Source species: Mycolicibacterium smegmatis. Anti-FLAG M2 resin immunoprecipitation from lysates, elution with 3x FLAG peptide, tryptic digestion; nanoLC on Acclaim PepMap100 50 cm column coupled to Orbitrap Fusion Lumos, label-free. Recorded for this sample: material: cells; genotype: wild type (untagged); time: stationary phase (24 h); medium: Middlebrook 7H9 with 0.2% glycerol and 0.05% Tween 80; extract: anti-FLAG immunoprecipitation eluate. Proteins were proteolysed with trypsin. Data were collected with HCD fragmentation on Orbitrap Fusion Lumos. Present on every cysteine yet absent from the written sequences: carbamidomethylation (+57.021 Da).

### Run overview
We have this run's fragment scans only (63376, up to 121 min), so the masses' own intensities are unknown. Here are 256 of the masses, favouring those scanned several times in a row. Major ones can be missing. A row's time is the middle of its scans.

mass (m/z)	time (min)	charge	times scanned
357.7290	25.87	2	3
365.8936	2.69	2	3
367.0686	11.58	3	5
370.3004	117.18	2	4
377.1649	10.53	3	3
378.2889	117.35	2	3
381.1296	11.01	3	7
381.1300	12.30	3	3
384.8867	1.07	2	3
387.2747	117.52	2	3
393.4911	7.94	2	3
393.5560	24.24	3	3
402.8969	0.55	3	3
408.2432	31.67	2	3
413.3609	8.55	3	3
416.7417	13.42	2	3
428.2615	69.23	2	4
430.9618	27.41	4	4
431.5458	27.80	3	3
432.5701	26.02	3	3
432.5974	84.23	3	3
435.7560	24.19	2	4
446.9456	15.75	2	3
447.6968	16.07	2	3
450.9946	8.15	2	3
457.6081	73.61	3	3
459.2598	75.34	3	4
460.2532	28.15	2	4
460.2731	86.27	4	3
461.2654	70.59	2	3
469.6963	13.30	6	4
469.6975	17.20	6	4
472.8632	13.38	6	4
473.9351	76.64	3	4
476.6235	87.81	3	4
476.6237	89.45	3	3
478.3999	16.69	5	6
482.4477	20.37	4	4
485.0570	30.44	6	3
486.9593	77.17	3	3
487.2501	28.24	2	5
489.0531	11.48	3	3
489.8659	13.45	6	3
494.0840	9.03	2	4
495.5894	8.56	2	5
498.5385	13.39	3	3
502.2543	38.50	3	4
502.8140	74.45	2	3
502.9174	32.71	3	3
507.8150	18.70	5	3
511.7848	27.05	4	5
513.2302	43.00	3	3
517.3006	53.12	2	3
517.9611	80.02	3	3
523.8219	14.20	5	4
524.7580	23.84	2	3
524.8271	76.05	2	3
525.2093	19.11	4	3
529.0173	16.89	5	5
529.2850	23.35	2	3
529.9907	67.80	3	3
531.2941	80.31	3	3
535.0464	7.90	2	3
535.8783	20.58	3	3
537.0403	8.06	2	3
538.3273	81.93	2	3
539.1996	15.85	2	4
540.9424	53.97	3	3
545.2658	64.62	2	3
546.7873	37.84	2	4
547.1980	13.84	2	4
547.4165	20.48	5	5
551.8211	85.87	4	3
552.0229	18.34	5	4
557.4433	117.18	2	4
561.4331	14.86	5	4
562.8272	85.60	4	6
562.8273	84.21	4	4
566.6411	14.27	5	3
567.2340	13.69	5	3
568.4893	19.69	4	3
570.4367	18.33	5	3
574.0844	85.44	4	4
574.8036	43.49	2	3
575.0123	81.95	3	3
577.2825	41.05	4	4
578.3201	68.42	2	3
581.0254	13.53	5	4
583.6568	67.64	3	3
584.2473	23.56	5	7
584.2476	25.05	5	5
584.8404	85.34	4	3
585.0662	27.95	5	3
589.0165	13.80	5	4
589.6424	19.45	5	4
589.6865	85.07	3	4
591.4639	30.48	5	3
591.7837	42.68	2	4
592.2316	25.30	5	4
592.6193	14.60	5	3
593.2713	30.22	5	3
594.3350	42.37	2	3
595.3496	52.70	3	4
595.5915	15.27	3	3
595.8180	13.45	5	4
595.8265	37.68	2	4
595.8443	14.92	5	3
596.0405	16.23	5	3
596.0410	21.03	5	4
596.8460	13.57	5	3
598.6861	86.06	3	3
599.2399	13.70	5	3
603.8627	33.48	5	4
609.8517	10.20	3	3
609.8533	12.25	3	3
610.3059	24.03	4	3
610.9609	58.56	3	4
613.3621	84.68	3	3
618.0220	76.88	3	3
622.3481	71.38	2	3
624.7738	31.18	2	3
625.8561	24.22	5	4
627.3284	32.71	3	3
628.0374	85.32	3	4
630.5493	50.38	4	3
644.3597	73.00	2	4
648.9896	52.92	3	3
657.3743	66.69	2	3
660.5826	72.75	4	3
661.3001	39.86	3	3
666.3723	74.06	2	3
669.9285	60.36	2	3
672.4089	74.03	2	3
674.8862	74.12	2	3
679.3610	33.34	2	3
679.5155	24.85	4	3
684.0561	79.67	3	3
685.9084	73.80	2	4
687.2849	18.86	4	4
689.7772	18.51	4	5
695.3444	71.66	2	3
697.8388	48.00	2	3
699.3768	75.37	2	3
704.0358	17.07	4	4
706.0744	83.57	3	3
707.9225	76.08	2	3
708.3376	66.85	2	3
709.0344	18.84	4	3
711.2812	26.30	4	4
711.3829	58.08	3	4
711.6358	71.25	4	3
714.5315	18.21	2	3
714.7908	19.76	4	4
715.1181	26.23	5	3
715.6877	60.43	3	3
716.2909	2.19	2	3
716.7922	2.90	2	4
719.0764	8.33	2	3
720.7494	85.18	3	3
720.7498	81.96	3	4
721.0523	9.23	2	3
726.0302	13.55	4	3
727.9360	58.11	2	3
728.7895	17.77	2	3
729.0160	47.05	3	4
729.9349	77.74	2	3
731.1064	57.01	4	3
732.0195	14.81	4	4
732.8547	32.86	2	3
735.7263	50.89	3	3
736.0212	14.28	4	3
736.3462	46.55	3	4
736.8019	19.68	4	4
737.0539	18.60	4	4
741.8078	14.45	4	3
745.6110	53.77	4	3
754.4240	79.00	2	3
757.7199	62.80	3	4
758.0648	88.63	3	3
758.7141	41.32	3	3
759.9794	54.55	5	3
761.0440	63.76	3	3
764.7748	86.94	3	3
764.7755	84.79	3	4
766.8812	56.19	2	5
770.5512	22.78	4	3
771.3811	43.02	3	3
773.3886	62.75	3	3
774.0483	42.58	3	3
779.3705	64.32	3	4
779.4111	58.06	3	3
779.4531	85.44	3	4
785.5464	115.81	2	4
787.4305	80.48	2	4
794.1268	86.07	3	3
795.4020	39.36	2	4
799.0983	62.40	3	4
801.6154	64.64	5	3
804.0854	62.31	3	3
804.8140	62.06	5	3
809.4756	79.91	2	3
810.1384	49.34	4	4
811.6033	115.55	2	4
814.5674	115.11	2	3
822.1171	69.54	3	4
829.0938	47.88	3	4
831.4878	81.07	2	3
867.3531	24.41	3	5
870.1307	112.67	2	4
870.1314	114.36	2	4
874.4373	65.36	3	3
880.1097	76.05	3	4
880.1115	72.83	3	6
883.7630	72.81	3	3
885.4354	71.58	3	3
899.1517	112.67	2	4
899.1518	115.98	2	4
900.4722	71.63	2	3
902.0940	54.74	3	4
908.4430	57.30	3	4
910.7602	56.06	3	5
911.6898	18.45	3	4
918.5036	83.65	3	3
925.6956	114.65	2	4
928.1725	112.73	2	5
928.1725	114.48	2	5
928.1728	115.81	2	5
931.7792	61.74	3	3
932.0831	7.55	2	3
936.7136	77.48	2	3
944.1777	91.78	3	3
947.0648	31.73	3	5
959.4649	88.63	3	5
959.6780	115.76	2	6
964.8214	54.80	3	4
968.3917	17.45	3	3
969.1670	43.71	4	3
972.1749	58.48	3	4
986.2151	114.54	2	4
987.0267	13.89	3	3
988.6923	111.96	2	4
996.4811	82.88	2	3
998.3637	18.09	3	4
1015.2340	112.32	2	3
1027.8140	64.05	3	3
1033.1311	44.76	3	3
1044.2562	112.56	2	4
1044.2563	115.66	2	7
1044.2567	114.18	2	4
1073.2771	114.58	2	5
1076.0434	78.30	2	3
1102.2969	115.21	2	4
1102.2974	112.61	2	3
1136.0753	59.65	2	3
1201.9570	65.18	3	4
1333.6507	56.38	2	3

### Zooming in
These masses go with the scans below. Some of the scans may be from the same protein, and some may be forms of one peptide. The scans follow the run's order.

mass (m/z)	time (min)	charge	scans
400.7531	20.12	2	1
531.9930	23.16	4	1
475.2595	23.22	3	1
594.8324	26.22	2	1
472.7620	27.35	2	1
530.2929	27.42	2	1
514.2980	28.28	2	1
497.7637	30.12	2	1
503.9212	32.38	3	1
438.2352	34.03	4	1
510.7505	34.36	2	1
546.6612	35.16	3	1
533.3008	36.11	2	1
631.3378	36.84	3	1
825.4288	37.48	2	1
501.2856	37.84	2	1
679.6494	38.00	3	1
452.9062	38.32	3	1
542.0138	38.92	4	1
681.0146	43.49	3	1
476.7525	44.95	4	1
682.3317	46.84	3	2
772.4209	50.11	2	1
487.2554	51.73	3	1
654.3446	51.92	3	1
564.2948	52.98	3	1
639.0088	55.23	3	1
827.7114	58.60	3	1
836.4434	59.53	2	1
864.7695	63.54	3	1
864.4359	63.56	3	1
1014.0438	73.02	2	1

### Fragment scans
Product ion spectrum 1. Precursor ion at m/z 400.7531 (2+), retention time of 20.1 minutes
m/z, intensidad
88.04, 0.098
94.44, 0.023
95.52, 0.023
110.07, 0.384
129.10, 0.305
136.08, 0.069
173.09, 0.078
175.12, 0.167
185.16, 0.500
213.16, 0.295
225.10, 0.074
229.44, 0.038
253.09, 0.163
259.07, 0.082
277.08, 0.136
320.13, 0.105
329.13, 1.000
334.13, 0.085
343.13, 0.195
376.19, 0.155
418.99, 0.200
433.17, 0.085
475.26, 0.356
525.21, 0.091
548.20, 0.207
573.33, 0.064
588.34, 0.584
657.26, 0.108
Possible peptides:
1) VLIVSNR - very likely, 90%
Protein: Spore protein YkvP/CgeB glycosyl transferase-like domain-containing protein (MSMEI_5810, I7FTP4)
Explained peaks: 175.12 = y1 +R, 376.19 = y3 +SN, 475.26 = y4 +V, 588.34 = y5 +I, 213.16 = b2 +VL, 185.16 = a2

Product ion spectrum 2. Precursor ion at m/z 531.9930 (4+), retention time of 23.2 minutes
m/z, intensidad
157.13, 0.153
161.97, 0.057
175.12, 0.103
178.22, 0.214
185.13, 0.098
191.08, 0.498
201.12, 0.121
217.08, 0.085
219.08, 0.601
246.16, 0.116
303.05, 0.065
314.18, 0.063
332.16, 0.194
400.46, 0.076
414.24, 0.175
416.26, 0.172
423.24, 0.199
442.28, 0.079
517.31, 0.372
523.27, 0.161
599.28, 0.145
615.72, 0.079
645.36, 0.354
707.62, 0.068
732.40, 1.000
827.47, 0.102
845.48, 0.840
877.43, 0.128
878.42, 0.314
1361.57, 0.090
Possible peptides: unknown
Some peaks fit a peptide that may have been co-isolated: SMLSQTAVAR/2 at m/z 532.28, with 175.12 = y1, 219.08 = b2, 246.16 = y2, 332.16 = b3, 416.26 = y4, 517.31 = y5, 645.36 = y6, 732.40 = y7, 845.48 = y8

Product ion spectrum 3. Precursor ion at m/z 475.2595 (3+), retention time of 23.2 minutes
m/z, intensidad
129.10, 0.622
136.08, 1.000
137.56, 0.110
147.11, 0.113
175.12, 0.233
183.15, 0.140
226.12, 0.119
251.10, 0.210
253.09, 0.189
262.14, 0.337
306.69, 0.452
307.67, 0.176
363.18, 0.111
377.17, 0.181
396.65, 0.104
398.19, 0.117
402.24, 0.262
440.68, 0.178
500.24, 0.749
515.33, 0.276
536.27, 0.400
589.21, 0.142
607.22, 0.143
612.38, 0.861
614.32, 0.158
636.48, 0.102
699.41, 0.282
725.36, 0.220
Possible peptides:
1) LRDDPQSPLLNR - near certain, 99%
Protein: Peptidoglycan D,D-transpeptidase PbpA (pbpA, A0QNG3)
Explained peaks: 175.12 = y1 +R, 402.24 = y3 +LN, 515.33 = y4 +L, 612.38 = y5 +P, 306.69 = y5++, 699.41 = y6 +S, 500.24 = b4, 725.36 = b6 +PQ, 363.18 = b6++, 398.19 = b7-NH3++, 226.12 = internal PQ

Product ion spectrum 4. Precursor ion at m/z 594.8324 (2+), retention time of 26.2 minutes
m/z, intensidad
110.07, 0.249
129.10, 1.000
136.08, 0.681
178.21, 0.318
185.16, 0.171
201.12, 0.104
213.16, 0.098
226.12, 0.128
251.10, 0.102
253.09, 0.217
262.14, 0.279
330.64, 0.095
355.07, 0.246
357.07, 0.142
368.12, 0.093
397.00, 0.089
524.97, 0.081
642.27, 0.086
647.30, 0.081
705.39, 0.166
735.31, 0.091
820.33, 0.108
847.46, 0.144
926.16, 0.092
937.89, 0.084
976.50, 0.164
Possible peptides:
1) VLEAATTLSQR - very likely, 90%
Protein: ESX-1 secretion system protein EccA1 (eccA1, A0QNI9)
Explained peaks: 705.39 = y6, 847.46 = y8 +AA, 976.50 = y9 +E, 213.16 = b2 +VL, 185.16 = a2

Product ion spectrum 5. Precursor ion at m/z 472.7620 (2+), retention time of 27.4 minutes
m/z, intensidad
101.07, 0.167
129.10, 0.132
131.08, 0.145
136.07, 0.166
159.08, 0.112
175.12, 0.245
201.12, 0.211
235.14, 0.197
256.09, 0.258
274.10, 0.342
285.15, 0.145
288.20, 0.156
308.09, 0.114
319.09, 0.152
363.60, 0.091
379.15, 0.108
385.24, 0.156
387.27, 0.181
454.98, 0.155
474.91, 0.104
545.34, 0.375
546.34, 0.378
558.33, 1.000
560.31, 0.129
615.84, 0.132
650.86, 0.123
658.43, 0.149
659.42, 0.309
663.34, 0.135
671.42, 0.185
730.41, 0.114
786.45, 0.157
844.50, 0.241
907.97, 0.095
Possible peptides:
1) ASDIGNVLR - near certain, 99%
Protein: Xanthine/uracil permease (MSMEI_1255, I7G3I6)
Explained peaks: 175.12 = y1 +R, 288.20 = y2 +L, 387.27 = y3 +V, 558.33 = y5 +GN, 671.42 = y6 +I, 786.45 = y7 +D, 159.08 = b2 +AS, 274.10 = b3 +D, 256.09 = b3-H2O, 131.08 = a2, 285.15 = internal IGN

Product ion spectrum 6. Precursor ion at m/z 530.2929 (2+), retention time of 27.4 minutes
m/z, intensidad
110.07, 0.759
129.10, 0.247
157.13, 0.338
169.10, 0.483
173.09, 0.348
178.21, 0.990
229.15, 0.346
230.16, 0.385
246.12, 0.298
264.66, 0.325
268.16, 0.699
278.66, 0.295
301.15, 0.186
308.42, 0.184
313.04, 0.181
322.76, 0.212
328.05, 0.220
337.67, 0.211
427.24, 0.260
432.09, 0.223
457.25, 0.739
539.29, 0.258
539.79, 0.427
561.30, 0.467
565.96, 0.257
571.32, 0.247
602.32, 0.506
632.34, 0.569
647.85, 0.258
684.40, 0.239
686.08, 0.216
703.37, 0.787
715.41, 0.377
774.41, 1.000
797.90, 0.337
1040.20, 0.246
Possible peptides:
1) ATIAAALREGS - near certain, 99%
Protein: Peptidoglycan D,D-transpeptidase PbpA (pbpA, A0QNG3)
Explained peaks: 561.30 = y5, 632.34 = y6 +A, 703.37 = y7 +A, 774.41 = y8 +A, 173.09 = b2 +AT, 268.16 = b3-H2O

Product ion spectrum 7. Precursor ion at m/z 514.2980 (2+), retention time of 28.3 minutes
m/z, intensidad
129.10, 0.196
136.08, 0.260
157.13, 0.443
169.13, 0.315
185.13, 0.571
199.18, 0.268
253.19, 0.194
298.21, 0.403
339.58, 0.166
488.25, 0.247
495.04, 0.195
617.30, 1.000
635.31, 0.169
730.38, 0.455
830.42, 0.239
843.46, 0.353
Possible peptides:
1) IALIEAQGGR - very likely, 90%
Protein: L-cysteine desulfhydrase Cds1 (cds1, A0R5I5)
Explained peaks: 488.25 = y5, 617.30 = y6 +E, 730.38 = y7 +I, 843.46 = y8 +L, 185.13 = b2 +IA, 298.21 = b3 +L, 157.13 = a2

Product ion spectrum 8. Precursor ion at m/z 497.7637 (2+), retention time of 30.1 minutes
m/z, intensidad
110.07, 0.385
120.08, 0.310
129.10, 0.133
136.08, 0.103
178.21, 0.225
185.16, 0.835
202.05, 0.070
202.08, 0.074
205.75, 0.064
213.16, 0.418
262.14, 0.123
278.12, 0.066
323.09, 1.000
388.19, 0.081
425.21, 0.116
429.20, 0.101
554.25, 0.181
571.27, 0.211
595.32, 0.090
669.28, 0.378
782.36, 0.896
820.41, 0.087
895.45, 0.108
Possible peptides:
1) VLLDEYSR - near certain, 99%
Protein: Peptidoglycan D,D-transpeptidase PbpA (pbpA, A0QNG3)
Explained peaks: 425.21 = y3 +YSR, 554.25 = y4 +E, 669.28 = y5 +D, 782.36 = y6 +L, 895.45 = y7 +L, 213.16 = b2 +VL, 820.41 = b7, 185.16 = a2, 136.08 = imm Y

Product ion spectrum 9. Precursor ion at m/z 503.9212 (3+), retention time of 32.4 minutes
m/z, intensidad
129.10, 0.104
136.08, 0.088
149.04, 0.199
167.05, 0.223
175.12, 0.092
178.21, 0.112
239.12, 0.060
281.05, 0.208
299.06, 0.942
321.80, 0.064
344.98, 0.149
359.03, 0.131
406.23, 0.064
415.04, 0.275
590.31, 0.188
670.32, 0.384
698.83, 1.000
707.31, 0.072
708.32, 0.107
Possible peptides:
1) IGCGDTDRVTLFR - very likely, 90%
Protein: ESX-1 secretion system protein EccA1 (eccA1, A0QNI9)
Explained peaks: 175.12 = y1 +R, 590.31 = y10++, 670.32 = y11++ +C, 698.83 = y12++ +G

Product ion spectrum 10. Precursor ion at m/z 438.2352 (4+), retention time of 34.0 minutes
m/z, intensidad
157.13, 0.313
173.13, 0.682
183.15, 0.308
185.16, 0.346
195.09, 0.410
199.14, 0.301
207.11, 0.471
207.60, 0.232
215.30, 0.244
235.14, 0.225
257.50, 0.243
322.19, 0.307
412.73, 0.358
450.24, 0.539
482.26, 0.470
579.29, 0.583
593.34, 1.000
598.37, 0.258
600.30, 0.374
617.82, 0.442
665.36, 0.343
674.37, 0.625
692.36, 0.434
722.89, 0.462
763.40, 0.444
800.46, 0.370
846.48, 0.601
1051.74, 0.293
Possible peptides:
1) AAYPLGHGHGPVSALFR - very likely, 90%
Protein: Hydroxymethylpyrimidine/phosphomethylpyrimidine kinase (thiD, A0QQP1)
Explained peaks: 322.19 = y2 +FR, 593.34 = y5 +SAL, 846.48 = y8 +GPV, 617.82 = y12++, 674.37 = y13++ +L, 722.89 = y14++ +P, 482.26 = y14+++, 579.29 = b12++, 665.36 = y13-H2O++, 195.09 = internal GH

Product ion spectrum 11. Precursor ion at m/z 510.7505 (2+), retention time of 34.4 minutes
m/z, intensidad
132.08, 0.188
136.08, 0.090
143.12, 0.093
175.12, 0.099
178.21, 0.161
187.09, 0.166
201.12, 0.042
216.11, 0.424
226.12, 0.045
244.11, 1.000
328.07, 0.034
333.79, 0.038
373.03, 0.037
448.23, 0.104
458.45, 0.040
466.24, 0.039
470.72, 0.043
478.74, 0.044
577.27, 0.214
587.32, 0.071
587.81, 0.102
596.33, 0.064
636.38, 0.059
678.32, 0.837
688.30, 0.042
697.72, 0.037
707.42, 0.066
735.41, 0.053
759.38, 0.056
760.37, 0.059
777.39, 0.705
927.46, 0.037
Possible peptides:
1) GWVTECLR - near certain, 99%
Protein: Hydroxymethylpyrimidine/phosphomethylpyrimidine kinase (thiD, A0QQP1)
Explained peaks: 175.12 = y1 +R, 448.23 = y3 +CL, 577.27 = y4 +E, 678.32 = y5 +T, 777.39 = y6 +V, 244.11 = b2 +GW, 759.38 = y6-H2O, 216.11 = a2, 201.12 = internal VT
Likely also present: IHNTLVGIQGGEIAAVYRK/4 at m/z 510.54, with 466.24 = b4, 636.38 = y5, 707.42 = y6, 735.41 = b7

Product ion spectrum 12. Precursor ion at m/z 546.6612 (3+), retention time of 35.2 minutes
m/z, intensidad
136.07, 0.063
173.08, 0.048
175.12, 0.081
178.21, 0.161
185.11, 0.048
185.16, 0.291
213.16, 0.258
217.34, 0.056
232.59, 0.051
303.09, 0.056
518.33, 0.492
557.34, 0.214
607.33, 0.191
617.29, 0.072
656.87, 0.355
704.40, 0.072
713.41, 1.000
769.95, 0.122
Possible peptides:
1) VLIVSNRDIAPVVSR - very likely, 90%
Protein: Spore protein YkvP/CgeB glycosyl transferase-like domain-containing protein (MSMEI_5810, I7FTP4)
Explained peaks: 175.12 = y1 +R, 557.34 = y5, 607.33 = y11++, 656.87 = y12++ +V, 713.41 = y13++ +I, 769.95 = y14++ +L, 213.16 = b2 +VL, 704.40 = y13-H2O++, 185.16 = a2

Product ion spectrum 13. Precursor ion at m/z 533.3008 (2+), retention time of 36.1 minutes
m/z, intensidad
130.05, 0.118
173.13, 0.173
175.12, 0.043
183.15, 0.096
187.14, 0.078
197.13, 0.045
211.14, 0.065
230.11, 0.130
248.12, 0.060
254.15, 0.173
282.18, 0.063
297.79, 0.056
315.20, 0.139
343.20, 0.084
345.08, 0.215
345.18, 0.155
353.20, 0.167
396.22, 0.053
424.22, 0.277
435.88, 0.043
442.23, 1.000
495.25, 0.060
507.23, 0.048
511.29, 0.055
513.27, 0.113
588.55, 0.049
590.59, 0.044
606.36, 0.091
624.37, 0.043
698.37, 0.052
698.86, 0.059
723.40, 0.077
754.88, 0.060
Possible peptides:
1) LTGAPIAPPTQ - near certain, 99%
Protein: Integral membrane protein (MSMEI_5130, I7GF28)
Explained peaks: 248.12 = y2 +TQ, 345.18 = y3 +P, 442.23 = y4 +P, 513.27 = y5 +A, 723.40 = y7 +PI, 343.20 = b4, 624.37 = b7 +PIA, 130.05 = y1-NH3, 230.11 = y2-H2O, 424.22 = y4-H2O, 495.25 = y5-H2O, 197.13 = b2-H2O, 254.15 = b3-H2O, 606.36 = b7-H2O, 187.14 = a2, 315.20 = a4, 183.15 = internal PI-CO, 211.14 = internal PI, 282.18 = internal API

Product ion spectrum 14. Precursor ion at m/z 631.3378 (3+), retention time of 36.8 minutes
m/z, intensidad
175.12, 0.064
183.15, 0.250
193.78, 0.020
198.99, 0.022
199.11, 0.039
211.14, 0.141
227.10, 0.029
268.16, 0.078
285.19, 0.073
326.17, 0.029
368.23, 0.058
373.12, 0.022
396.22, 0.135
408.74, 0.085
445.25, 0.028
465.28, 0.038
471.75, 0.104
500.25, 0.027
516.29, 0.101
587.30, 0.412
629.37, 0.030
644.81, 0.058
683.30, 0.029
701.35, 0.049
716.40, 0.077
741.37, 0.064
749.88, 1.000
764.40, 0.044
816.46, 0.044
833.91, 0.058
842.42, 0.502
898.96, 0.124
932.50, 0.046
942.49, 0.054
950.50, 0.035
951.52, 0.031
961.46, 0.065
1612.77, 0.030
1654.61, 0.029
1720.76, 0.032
Possible peptides:
1) ELGWKPAPAPESIAQAAR - very likely, 90%
Protein: Dihydrokaempferol 4-reductase (MSMEG_6563, A0R6I7)
Explained peaks: 175.12 = y1 +R, 445.25 = y4 +QAA, 516.29 = y5 +A, 629.37 = y6 +I, 716.40 = y7 +S, 942.49 = y9 +PE, 471.75 = y9++, 950.50 = b9, 764.40 = b7-H2O, 932.50 = b9-H2O

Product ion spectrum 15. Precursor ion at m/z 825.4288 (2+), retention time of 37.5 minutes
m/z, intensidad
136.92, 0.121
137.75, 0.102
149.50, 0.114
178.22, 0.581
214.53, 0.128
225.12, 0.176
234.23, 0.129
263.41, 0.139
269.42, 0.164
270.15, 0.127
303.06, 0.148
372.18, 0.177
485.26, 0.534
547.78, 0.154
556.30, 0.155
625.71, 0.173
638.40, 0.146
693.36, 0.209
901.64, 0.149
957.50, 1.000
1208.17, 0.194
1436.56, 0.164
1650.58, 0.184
Possible peptides:
1) (+42.01)-TVELAHPSTEPLASR - very likely, 90%
Protein: Conserved membrane protein (MSMEI_0772, I7FX00)
Explained peaks: 957.50 = y9, 547.78 = y10++ +H, 372.18 = b3 +(+42.01)-TVE, 485.26 = b4 +L, 556.30 = b5 +A, 693.36 = b6 +H, 225.12 = b2-H2O

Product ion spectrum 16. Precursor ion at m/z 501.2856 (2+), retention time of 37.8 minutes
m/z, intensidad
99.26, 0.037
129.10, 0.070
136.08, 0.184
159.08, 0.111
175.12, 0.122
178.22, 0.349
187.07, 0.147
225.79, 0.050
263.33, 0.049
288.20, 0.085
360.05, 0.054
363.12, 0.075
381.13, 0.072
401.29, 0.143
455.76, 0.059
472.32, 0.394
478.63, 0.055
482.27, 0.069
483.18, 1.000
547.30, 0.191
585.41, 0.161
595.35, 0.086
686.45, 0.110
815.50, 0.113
Possible peptides:
1) ADETLALIR - near certain, 99%
Protein: Conserved membrane protein (MSMEI_0772, I7FX00)
Explained peaks: 175.12 = y1 +R, 288.20 = y2 +I, 401.29 = y3 +L, 472.32 = y4 +A, 585.41 = y5 +L, 686.45 = y6 +T, 815.50 = y7 +E, 187.07 = b2 +AD, 159.08 = a2

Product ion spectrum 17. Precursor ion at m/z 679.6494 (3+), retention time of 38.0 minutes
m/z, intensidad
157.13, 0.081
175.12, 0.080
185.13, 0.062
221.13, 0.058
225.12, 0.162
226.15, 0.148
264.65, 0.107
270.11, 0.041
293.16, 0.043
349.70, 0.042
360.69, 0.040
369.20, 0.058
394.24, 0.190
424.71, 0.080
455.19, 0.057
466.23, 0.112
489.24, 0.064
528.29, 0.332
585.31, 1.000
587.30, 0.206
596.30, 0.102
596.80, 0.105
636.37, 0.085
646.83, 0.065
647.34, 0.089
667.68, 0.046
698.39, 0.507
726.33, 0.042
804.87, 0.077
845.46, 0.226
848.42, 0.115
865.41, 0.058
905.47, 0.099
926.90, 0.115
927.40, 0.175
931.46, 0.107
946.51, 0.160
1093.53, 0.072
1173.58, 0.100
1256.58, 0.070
Possible peptides:
1) LADETGGHYLDQFTNAER - very likely, 90%
Protein: L-cysteine desulfhydrase Cds1 (cds1, A0R5I5)
Explained peaks: 175.12 = y1 +R, 489.24 = y4 +NAE, 865.41 = y7 +QFT, 1093.53 = y9 +LD, 1256.58 = y10 +Y, 804.87 = y14++, 926.90 = y16++ +DE, 185.13 = b2 +LA, 157.13 = a2, 927.40 = y16++ 13C

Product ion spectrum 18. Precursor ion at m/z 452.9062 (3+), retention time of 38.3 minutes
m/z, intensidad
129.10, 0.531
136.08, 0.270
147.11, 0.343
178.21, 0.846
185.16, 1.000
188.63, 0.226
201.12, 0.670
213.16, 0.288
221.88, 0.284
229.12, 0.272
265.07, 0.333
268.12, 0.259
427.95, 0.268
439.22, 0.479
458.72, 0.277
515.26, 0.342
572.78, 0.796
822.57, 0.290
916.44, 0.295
Possible peptides:
1) LVDLSKFDYEK - near certain, 99%
Protein: Membrane protein (MSMEI_6718, I7GGS0)
Explained peaks: 147.11 = y1 +K, 439.22 = y3 +YE, 916.44 = y7, 458.72 = y7++, 515.26 = y8++ +L, 572.78 = y9++ +D, 213.16 = b2 +LV, 129.10 = y1-H2O, 185.16 = a2, 201.12 = internal LS, 229.12 = internal DL, 136.08 = imm Y

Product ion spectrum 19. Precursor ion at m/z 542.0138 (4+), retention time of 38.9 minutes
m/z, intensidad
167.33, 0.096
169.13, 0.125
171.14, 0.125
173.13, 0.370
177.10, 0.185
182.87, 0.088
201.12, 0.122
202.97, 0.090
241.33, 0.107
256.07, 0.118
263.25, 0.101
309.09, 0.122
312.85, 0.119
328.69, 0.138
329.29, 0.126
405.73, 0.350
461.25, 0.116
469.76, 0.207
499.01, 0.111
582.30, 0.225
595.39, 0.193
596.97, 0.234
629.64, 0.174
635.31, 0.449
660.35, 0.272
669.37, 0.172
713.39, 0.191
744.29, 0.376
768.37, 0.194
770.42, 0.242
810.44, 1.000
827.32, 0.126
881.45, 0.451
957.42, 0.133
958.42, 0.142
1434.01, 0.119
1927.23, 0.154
Possible peptides:
1) GGFDGQHFAAMVHPGPVDVAR - very likely, 90%
Protein: Peptidase M20 domain-containing protein 2 (MSMEG_1679, A0QT17)
Explained peaks: 328.69 = y6++, 713.39 = y7 +G, 810.44 = y8 +P, 405.73 = y8++, 660.35 = y13++, 596.97 = y17+++, 635.31 = y18+++ +D

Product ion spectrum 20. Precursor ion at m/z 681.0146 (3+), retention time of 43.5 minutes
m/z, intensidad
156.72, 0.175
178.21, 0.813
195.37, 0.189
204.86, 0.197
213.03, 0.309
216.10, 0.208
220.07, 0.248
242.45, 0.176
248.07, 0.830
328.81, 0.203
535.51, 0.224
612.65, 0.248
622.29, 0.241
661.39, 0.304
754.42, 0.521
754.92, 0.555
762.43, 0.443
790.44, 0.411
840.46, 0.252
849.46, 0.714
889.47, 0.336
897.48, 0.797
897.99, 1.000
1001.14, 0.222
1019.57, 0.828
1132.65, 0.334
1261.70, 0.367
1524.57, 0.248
Possible peptides:
1) SCNTAFVELGLSTGTDKLK - near certain, 99%
Protein: Peptidoglycan D,D-transpeptidase PbpA (pbpA, A0QNG3)
Explained peaks: 661.39 = y6, 762.43 = y7 +T, 849.46 = y8 +S, 1019.57 = y10 +GL, 1132.65 = y11 +L, 1261.70 = y12 +E, 754.42 = y14++ +FV, 840.46 = y16++ +TA, 897.48 = y17++ +N, 248.07 = b2 +SC, 220.07 = a2, 216.10 = internal NT, 754.92 = y14++ 13C, 897.99 = y17++ 13C

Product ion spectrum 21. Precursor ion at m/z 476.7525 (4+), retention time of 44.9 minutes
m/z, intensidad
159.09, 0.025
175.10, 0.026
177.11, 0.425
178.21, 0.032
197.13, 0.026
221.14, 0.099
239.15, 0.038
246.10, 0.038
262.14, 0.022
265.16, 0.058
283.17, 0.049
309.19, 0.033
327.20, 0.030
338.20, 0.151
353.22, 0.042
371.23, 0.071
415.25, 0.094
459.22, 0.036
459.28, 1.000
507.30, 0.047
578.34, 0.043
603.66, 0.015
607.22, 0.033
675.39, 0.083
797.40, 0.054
Possible peptides:
1) EITKIDDLWDPAFKGR - toss-up, 60%
Protein: ABC transporter solute-binding protein (MSMEI_3196, I7GAV7), if the peptide is right
Explained peaks: 507.30 = y4, 578.34 = y5 +A, 675.39 = y6 +P, 338.20 = y6++, 797.40 = b7-H2O, 159.09 = imm W

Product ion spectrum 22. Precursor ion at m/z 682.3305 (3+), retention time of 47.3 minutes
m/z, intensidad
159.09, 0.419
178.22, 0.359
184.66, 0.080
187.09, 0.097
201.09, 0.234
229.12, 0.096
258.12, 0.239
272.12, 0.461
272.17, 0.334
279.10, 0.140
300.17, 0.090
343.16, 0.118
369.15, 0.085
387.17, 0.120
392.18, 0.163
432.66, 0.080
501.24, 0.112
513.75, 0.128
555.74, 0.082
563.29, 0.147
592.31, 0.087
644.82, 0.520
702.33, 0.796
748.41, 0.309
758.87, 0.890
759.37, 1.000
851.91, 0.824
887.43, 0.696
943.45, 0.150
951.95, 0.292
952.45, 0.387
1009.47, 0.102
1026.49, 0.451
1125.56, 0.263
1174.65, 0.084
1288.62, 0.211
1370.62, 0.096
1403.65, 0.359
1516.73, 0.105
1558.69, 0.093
Possible peptides:
1) AAEAWIDYVYDRPNYAK - near certain, 99%
Protein: ABC transporter solute-binding protein (MSMEI_3196, I7GAV7)
Explained peaks: 592.31 = y5, 748.41 = y6 +R, 1026.49 = y8 +YD, 513.75 = y8++, 1125.56 = y9 +V, 563.29 = y9++, 1288.62 = y10 +Y, 644.82 = y10++, 1403.65 = y11 +D, 702.33 = y11++, 1516.73 = y12 +I, 758.87 = y12++, 851.91 = y13++ +W, 887.43 = y14++ +A, 951.95 = y15++ +E, 272.12 = b3 +AAE, 343.16 = b4 +A, 1009.47 = y8-NH3, 201.09 = internal AE, 229.12 = internal ID, 258.12 = internal AW, 272.17 = internal WI-CO, 279.10 = internal DY, 300.17 = internal WI, 369.15 = internal EAW-H2O, 387.17 = internal EAW, 392.18 = internal IDY, 159.09 = imm W, 759.37 = y12++ 13C, 952.45 = y15++ 13C

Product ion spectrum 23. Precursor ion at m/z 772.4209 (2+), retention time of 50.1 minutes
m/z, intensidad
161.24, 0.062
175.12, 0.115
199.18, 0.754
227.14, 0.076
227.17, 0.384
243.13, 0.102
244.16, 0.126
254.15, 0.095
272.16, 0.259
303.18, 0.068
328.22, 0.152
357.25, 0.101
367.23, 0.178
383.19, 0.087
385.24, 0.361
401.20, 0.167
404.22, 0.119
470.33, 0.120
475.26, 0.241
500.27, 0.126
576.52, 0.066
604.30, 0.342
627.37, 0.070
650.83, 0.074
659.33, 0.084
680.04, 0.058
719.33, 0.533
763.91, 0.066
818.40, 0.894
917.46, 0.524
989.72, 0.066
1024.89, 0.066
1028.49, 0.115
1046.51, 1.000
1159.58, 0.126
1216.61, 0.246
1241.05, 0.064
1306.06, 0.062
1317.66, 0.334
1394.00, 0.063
Possible peptides:
1) LITGIEVVDEATQR - near certain, 99%
Protein: Hydroxymethylpyrimidine/phosphomethylpyrimidine kinase (thiD, A0QQP1)
Explained peaks: 175.12 = y1 +R, 303.18 = y2 +Q, 404.22 = y3 +T, 475.26 = y4 +A, 604.30 = y5 +E, 719.33 = y6 +D, 818.40 = y7 +V, 917.46 = y8 +V, 1046.51 = y9 +E, 1159.58 = y10 +I, 1216.61 = y11 +G, 1317.66 = y12 +T, 659.33 = y12++, 227.17 = b2 +LI, 328.22 = b3 +T, 385.24 = b4 +G, 627.37 = b6 +IE, 1028.49 = y9-H2O, 367.23 = b4-H2O, 199.18 = a2, 357.25 = a4, 243.13 = internal IE, 254.15 = internal ITG-H2O, 272.16 = internal ITG, 401.20 = internal TGIE

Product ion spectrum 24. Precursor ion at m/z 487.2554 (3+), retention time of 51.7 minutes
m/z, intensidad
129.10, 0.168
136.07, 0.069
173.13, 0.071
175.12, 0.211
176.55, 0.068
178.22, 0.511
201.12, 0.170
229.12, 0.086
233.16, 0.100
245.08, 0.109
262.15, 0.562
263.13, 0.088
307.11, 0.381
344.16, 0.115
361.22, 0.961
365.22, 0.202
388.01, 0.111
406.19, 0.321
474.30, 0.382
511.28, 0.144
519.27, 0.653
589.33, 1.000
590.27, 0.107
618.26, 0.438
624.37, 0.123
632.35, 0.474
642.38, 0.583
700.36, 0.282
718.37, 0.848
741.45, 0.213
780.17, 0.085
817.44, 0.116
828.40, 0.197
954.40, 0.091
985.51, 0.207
Possible peptides:
1) EHFGFPLIICAR - very likely, 90%
Protein: Xanthine/uracil permease (MSMEI_1255, I7G3I6)
Explained peaks: 175.12 = y1 +R, 406.19 = y3 +CA, 519.27 = y4 +I, 632.35 = y5 +I, 618.26 = b5, 828.40 = b7 +PL, 590.27 = a5

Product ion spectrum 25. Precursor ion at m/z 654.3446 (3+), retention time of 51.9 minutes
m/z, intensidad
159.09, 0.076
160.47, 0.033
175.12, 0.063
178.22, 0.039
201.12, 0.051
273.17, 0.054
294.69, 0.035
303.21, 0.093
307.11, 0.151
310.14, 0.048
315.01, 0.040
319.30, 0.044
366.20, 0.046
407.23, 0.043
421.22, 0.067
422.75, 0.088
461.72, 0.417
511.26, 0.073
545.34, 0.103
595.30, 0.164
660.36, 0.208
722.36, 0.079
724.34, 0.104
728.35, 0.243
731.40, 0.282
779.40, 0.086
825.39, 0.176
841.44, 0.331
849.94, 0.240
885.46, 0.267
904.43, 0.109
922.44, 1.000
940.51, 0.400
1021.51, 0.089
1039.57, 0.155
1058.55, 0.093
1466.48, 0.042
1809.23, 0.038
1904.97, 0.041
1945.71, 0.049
Possible peptides:
1) KQDIGADLVVPTEFMAAR - very likely, 90%
Protein: ABC transporter solute-binding protein (MSMEI_3196, I7GAV7)
Explained peaks: 175.12 = y1 +R, 595.30 = y5, 724.34 = y6 +E, 825.39 = y7 +T, 922.44 = y8 +P, 461.72 = y8++, 1021.51 = y9 +V, 511.26 = y9++, 728.35 = b7, 841.44 = b8 +L, 421.22 = b8++, 940.51 = b9 +V, 1039.57 = b10 +V, 904.43 = y8-H2O

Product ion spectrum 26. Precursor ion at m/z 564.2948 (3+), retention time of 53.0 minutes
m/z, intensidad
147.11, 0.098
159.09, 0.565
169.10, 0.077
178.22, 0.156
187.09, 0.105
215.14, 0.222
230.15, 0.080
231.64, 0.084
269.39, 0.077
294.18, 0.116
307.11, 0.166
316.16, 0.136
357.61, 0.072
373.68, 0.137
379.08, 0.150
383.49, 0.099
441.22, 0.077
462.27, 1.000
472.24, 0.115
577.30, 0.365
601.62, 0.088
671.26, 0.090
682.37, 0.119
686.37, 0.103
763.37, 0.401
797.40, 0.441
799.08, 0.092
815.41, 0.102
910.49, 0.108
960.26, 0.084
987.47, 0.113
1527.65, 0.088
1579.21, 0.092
Possible peptides:
1) EITKIDDLWDPAFK - very likely, 90%
Protein: ABC transporter solute-binding protein (MSMEI_3196, I7GAV7)
Explained peaks: 147.11 = y1 +K, 294.18 = y2 +F, 462.27 = y4 +PA, 231.64 = y4++, 577.30 = y5 +D, 763.37 = y6 +W, 815.41 = b7, 373.68 = y6-NH3++, 682.37 = b6-H2O, 797.40 = b7-H2O, 910.49 = b8-H2O, 215.14 = a2, 169.10 = internal PA, 230.15 = internal TK, 316.16 = internal PAF, 472.24 = internal KIDD, 159.09 = imm W

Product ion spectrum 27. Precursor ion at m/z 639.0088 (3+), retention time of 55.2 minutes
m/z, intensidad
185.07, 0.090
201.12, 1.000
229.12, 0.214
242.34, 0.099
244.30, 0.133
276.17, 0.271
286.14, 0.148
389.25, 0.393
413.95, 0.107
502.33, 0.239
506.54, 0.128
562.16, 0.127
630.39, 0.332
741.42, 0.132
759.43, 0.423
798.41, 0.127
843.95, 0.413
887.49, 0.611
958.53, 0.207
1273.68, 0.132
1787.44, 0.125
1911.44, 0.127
Possible peptides:
1) DIGIDKSDLAGAEQLLTR - near certain, 99%
Protein: Conserved membrane protein (MSMEI_0772, I7FX00)
Explained peaks: 276.17 = y2 +TR, 389.25 = y3 +L, 502.33 = y4 +L, 630.39 = y5 +Q, 759.43 = y6 +E, 887.49 = y8 +GA, 958.53 = y9 +A, 1273.68 = y12 +SDL, 843.95 = y16++, 229.12 = b2 +DI, 286.14 = b3 +G, 741.42 = y6-H2O, 201.12 = a2

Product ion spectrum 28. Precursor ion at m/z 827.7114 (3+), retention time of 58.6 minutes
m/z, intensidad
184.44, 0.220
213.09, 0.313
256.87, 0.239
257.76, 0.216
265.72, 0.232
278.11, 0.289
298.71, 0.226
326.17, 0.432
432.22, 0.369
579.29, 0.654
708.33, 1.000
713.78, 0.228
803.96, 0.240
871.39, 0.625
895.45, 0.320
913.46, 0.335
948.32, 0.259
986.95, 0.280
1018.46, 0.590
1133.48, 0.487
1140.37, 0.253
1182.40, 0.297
Possible peptides:
1) TSAQSPDLLYNGTDFYEFGAER - very likely, 90%
Protein: Hydroxymethylpyrimidine/phosphomethylpyrimidine kinase (thiD, A0QQP1)
Explained peaks: 432.22 = y4, 579.29 = y5 +F, 708.33 = y6 +E, 871.39 = y7 +Y, 1018.46 = y8 +F, 1133.48 = y9 +D, 913.46 = b9, 895.45 = b9-H2O, 213.09 = internal PD, 278.11 = internal YN, 326.17 = internal PDL

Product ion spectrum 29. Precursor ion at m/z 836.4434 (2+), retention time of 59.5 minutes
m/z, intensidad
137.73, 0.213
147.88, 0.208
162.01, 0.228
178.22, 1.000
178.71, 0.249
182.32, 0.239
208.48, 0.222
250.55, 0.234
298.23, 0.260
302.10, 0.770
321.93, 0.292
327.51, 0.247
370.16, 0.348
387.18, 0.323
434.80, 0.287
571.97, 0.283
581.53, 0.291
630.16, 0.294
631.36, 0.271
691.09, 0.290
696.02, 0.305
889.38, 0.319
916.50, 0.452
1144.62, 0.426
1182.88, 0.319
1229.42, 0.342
Possible peptides: unidentified

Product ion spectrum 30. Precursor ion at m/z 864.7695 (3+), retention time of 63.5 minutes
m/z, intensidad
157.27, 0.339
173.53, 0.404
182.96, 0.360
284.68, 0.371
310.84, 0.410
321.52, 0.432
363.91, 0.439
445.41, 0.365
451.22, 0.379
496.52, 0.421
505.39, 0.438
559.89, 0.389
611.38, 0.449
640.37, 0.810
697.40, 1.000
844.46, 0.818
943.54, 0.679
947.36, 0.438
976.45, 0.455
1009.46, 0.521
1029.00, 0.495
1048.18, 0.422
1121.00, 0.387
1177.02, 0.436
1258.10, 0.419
Possible peptides:
1) VDGLGHADIDDPVCALVFGPSAPLR isolated at M+1 - toss-up, 60%
Protein: Hydroxydechloroatrazine ethylaminohydrolase (MSMEG_1297, A0QRZ9), if the peptide is right
Explained peaks: 640.37 = y6, 697.40 = y7 +G, 844.46 = y8 +F, 943.54 = y9 +V, 976.45 = b19++

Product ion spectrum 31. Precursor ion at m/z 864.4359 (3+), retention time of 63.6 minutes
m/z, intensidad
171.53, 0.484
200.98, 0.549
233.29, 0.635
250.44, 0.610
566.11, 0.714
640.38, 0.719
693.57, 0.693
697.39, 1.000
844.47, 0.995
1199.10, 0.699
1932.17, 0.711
Possible peptides:
1) VDGLGHADIDDPVCALVFGPSAPLR - toss-up, 60%
Protein: Hydroxydechloroatrazine ethylaminohydrolase (MSMEG_1297, A0QRZ9), if the peptide is right
Explained peaks: 640.38 = y6, 697.39 = y7 +G, 844.47 = y8 +F

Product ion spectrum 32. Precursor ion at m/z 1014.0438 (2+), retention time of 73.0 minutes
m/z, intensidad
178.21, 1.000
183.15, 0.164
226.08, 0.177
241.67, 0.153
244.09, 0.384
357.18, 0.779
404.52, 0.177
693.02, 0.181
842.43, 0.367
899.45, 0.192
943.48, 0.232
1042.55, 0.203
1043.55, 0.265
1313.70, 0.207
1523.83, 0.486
Possible peptides:
1) NELFPIASLVTPNLDEVR - very likely, 90%
Protein: Hydroxymethylpyrimidine/phosphomethylpyrimidine kinase (thiD, A0QQP1)
Explained peaks: 842.43 = y7, 943.48 = y8 +T, 1042.55 = y9 +V, 1313.70 = y12 +ASL, 1523.83 = y14 +PI, 244.09 = b2 +NE, 357.18 = b3 +L, 226.08 = b2-H2O, 1043.55 = y9 13C

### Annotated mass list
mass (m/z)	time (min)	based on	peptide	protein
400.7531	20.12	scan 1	VLIVSNR	Spore protein YkvP/CgeB glycosyl transferase-like domain-containing protein (I7FTP4)
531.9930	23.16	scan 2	unlabelled	-
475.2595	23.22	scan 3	LRDDPQSPLLNR	pbpA
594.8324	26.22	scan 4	VLEAATTLSQR	eccA1
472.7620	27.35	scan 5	ASDIGNVLR	Xanthine/uracil permease (I7G3I6)
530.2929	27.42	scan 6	ATIAAALREGS	pbpA
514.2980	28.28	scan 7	IALIEAQGGR	cds1
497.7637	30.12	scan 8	VLLDEYSR	pbpA
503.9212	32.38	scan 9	IGCGDTDRVTLFR	eccA1
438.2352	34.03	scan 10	AAYPLGHGHGPVSALFR	thiD
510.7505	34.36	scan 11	GWVTECLR	thiD
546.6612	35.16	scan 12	VLIVSNRDIAPVVSR	Spore protein YkvP/CgeB glycosyl transferase-like domain-containing protein (I7FTP4)
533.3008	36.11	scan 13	LTGAPIAPPTQ	Integral membrane protein (I7GF28)
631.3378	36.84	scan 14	ELGWKPAPAPESIAQAAR	Dihydrokaempferol 4-reductase (A0R6I7)
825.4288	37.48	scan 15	(+42.01)-TVELAHPSTEPLASR	Conserved membrane protein (I7FX00)
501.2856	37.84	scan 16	ADETLALIR	Conserved membrane protein (I7FX00)
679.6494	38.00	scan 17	LADETGGHYLDQFTNAER	cds1
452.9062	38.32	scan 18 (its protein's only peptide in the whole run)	LVDLSKFDYEK	Membrane protein (I7GGS0) (rests on one peptide)
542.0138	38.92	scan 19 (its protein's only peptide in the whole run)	GGFDGQHFAAMVHPGPVDVAR	Peptidase M20 domain-containing protein 2 (A0QT17) (rests on one peptide)
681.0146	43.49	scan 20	SCNTAFVELGLSTGTDKLK	pbpA
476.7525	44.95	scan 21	EITKIDDLWDPAFKGR (uncertain)	ABC transporter solute-binding protein (I7GAV7), if the peptide is right
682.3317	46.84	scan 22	AAEAWIDYVYDRPNYAK	ABC transporter solute-binding protein (I7GAV7)
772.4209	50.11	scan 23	LITGIEVVDEATQR	thiD
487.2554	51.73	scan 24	EHFGFPLIICAR	Xanthine/uracil permease (I7G3I6)
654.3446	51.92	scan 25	KQDIGADLVVPTEFMAAR	ABC transporter solute-binding protein (I7GAV7)
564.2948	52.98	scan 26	EITKIDDLWDPAFK	ABC transporter solute-binding protein (I7GAV7)
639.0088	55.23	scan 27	DIGIDKSDLAGAEQLLTR	Conserved membrane protein (I7FX00)
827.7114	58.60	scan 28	TSAQSPDLLYNGTDFYEFGAER	thiD
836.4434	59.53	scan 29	unlabelled	-
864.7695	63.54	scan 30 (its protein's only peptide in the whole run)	VDGLGHADIDDPVCALVFGPSAPLR isolated at M+1 (uncertain)	Hydroxydechloroatrazine ethylaminohydrolase (A0QRZ9), if the peptide is right (rests on one peptide)
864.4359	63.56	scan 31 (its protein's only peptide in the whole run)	VDGLGHADIDDPVCALVFGPSAPLR (uncertain)	Hydroxydechloroatrazine ethylaminohydrolase (A0QRZ9), if the peptide is right (rests on one peptide)
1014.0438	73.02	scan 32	NELFPIASLVTPNLDEVR	thiD

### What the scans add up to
- Scans 1 and 12: 2 peptides of Spore protein YkvP/CgeB glycosyl transferase-like domain-containing protein (MSMEI_5810, I7FTP4). These scans cover residues 23-37 of its 404 residues.
- Scans 3, 6, 8 and 20: 4 peptides of Peptidoglycan D,D-transpeptidase PbpA (pbpA, A0QNG3). These scans cover residues 43-50, 201-212, 281-299 and 481-491 of its 491 residues.
- Scans 4 and 9: 2 peptides of ESX-1 secretion system protein EccA1 (eccA1, A0QNI9). These scans cover residues 45-57 and 495-505 of its 574 residues.
- Scans 5 and 24: 2 peptides of Xanthine/uracil permease (MSMEI_1255, I7G3I6). These scans cover residues 287-295 and 562-573 of its 634 residues.
- Scans 7 and 17: 2 peptides of L-cysteine desulfhydrase Cds1 (cds1, A0R5I5). These scans cover residues 124-133 and 150-167 of its 365 residues.
- Scans 10, 11, 23, 28 and 32: 5 peptides of Hydroxymethylpyrimidine/phosphomethylpyrimidine kinase (thiD, A0QQP1). These scans cover residues 138-169, 192-213 and 249-273 of its 278 residues.
- Scans 15, 16 and 27: 3 peptides of Conserved membrane protein (MSMEI_0772, I7FX00). These scans cover residues 2-16, 290-298 and 327-344 of its 439 residues.
- Scans 22, 25 and 26: 3 peptides of ABC transporter solute-binding protein (MSMEI_3196, I7GAV7). These scans cover residues 117-134, 191-204 and 316-332 of its 397 residues. Scan 21 may belong here too.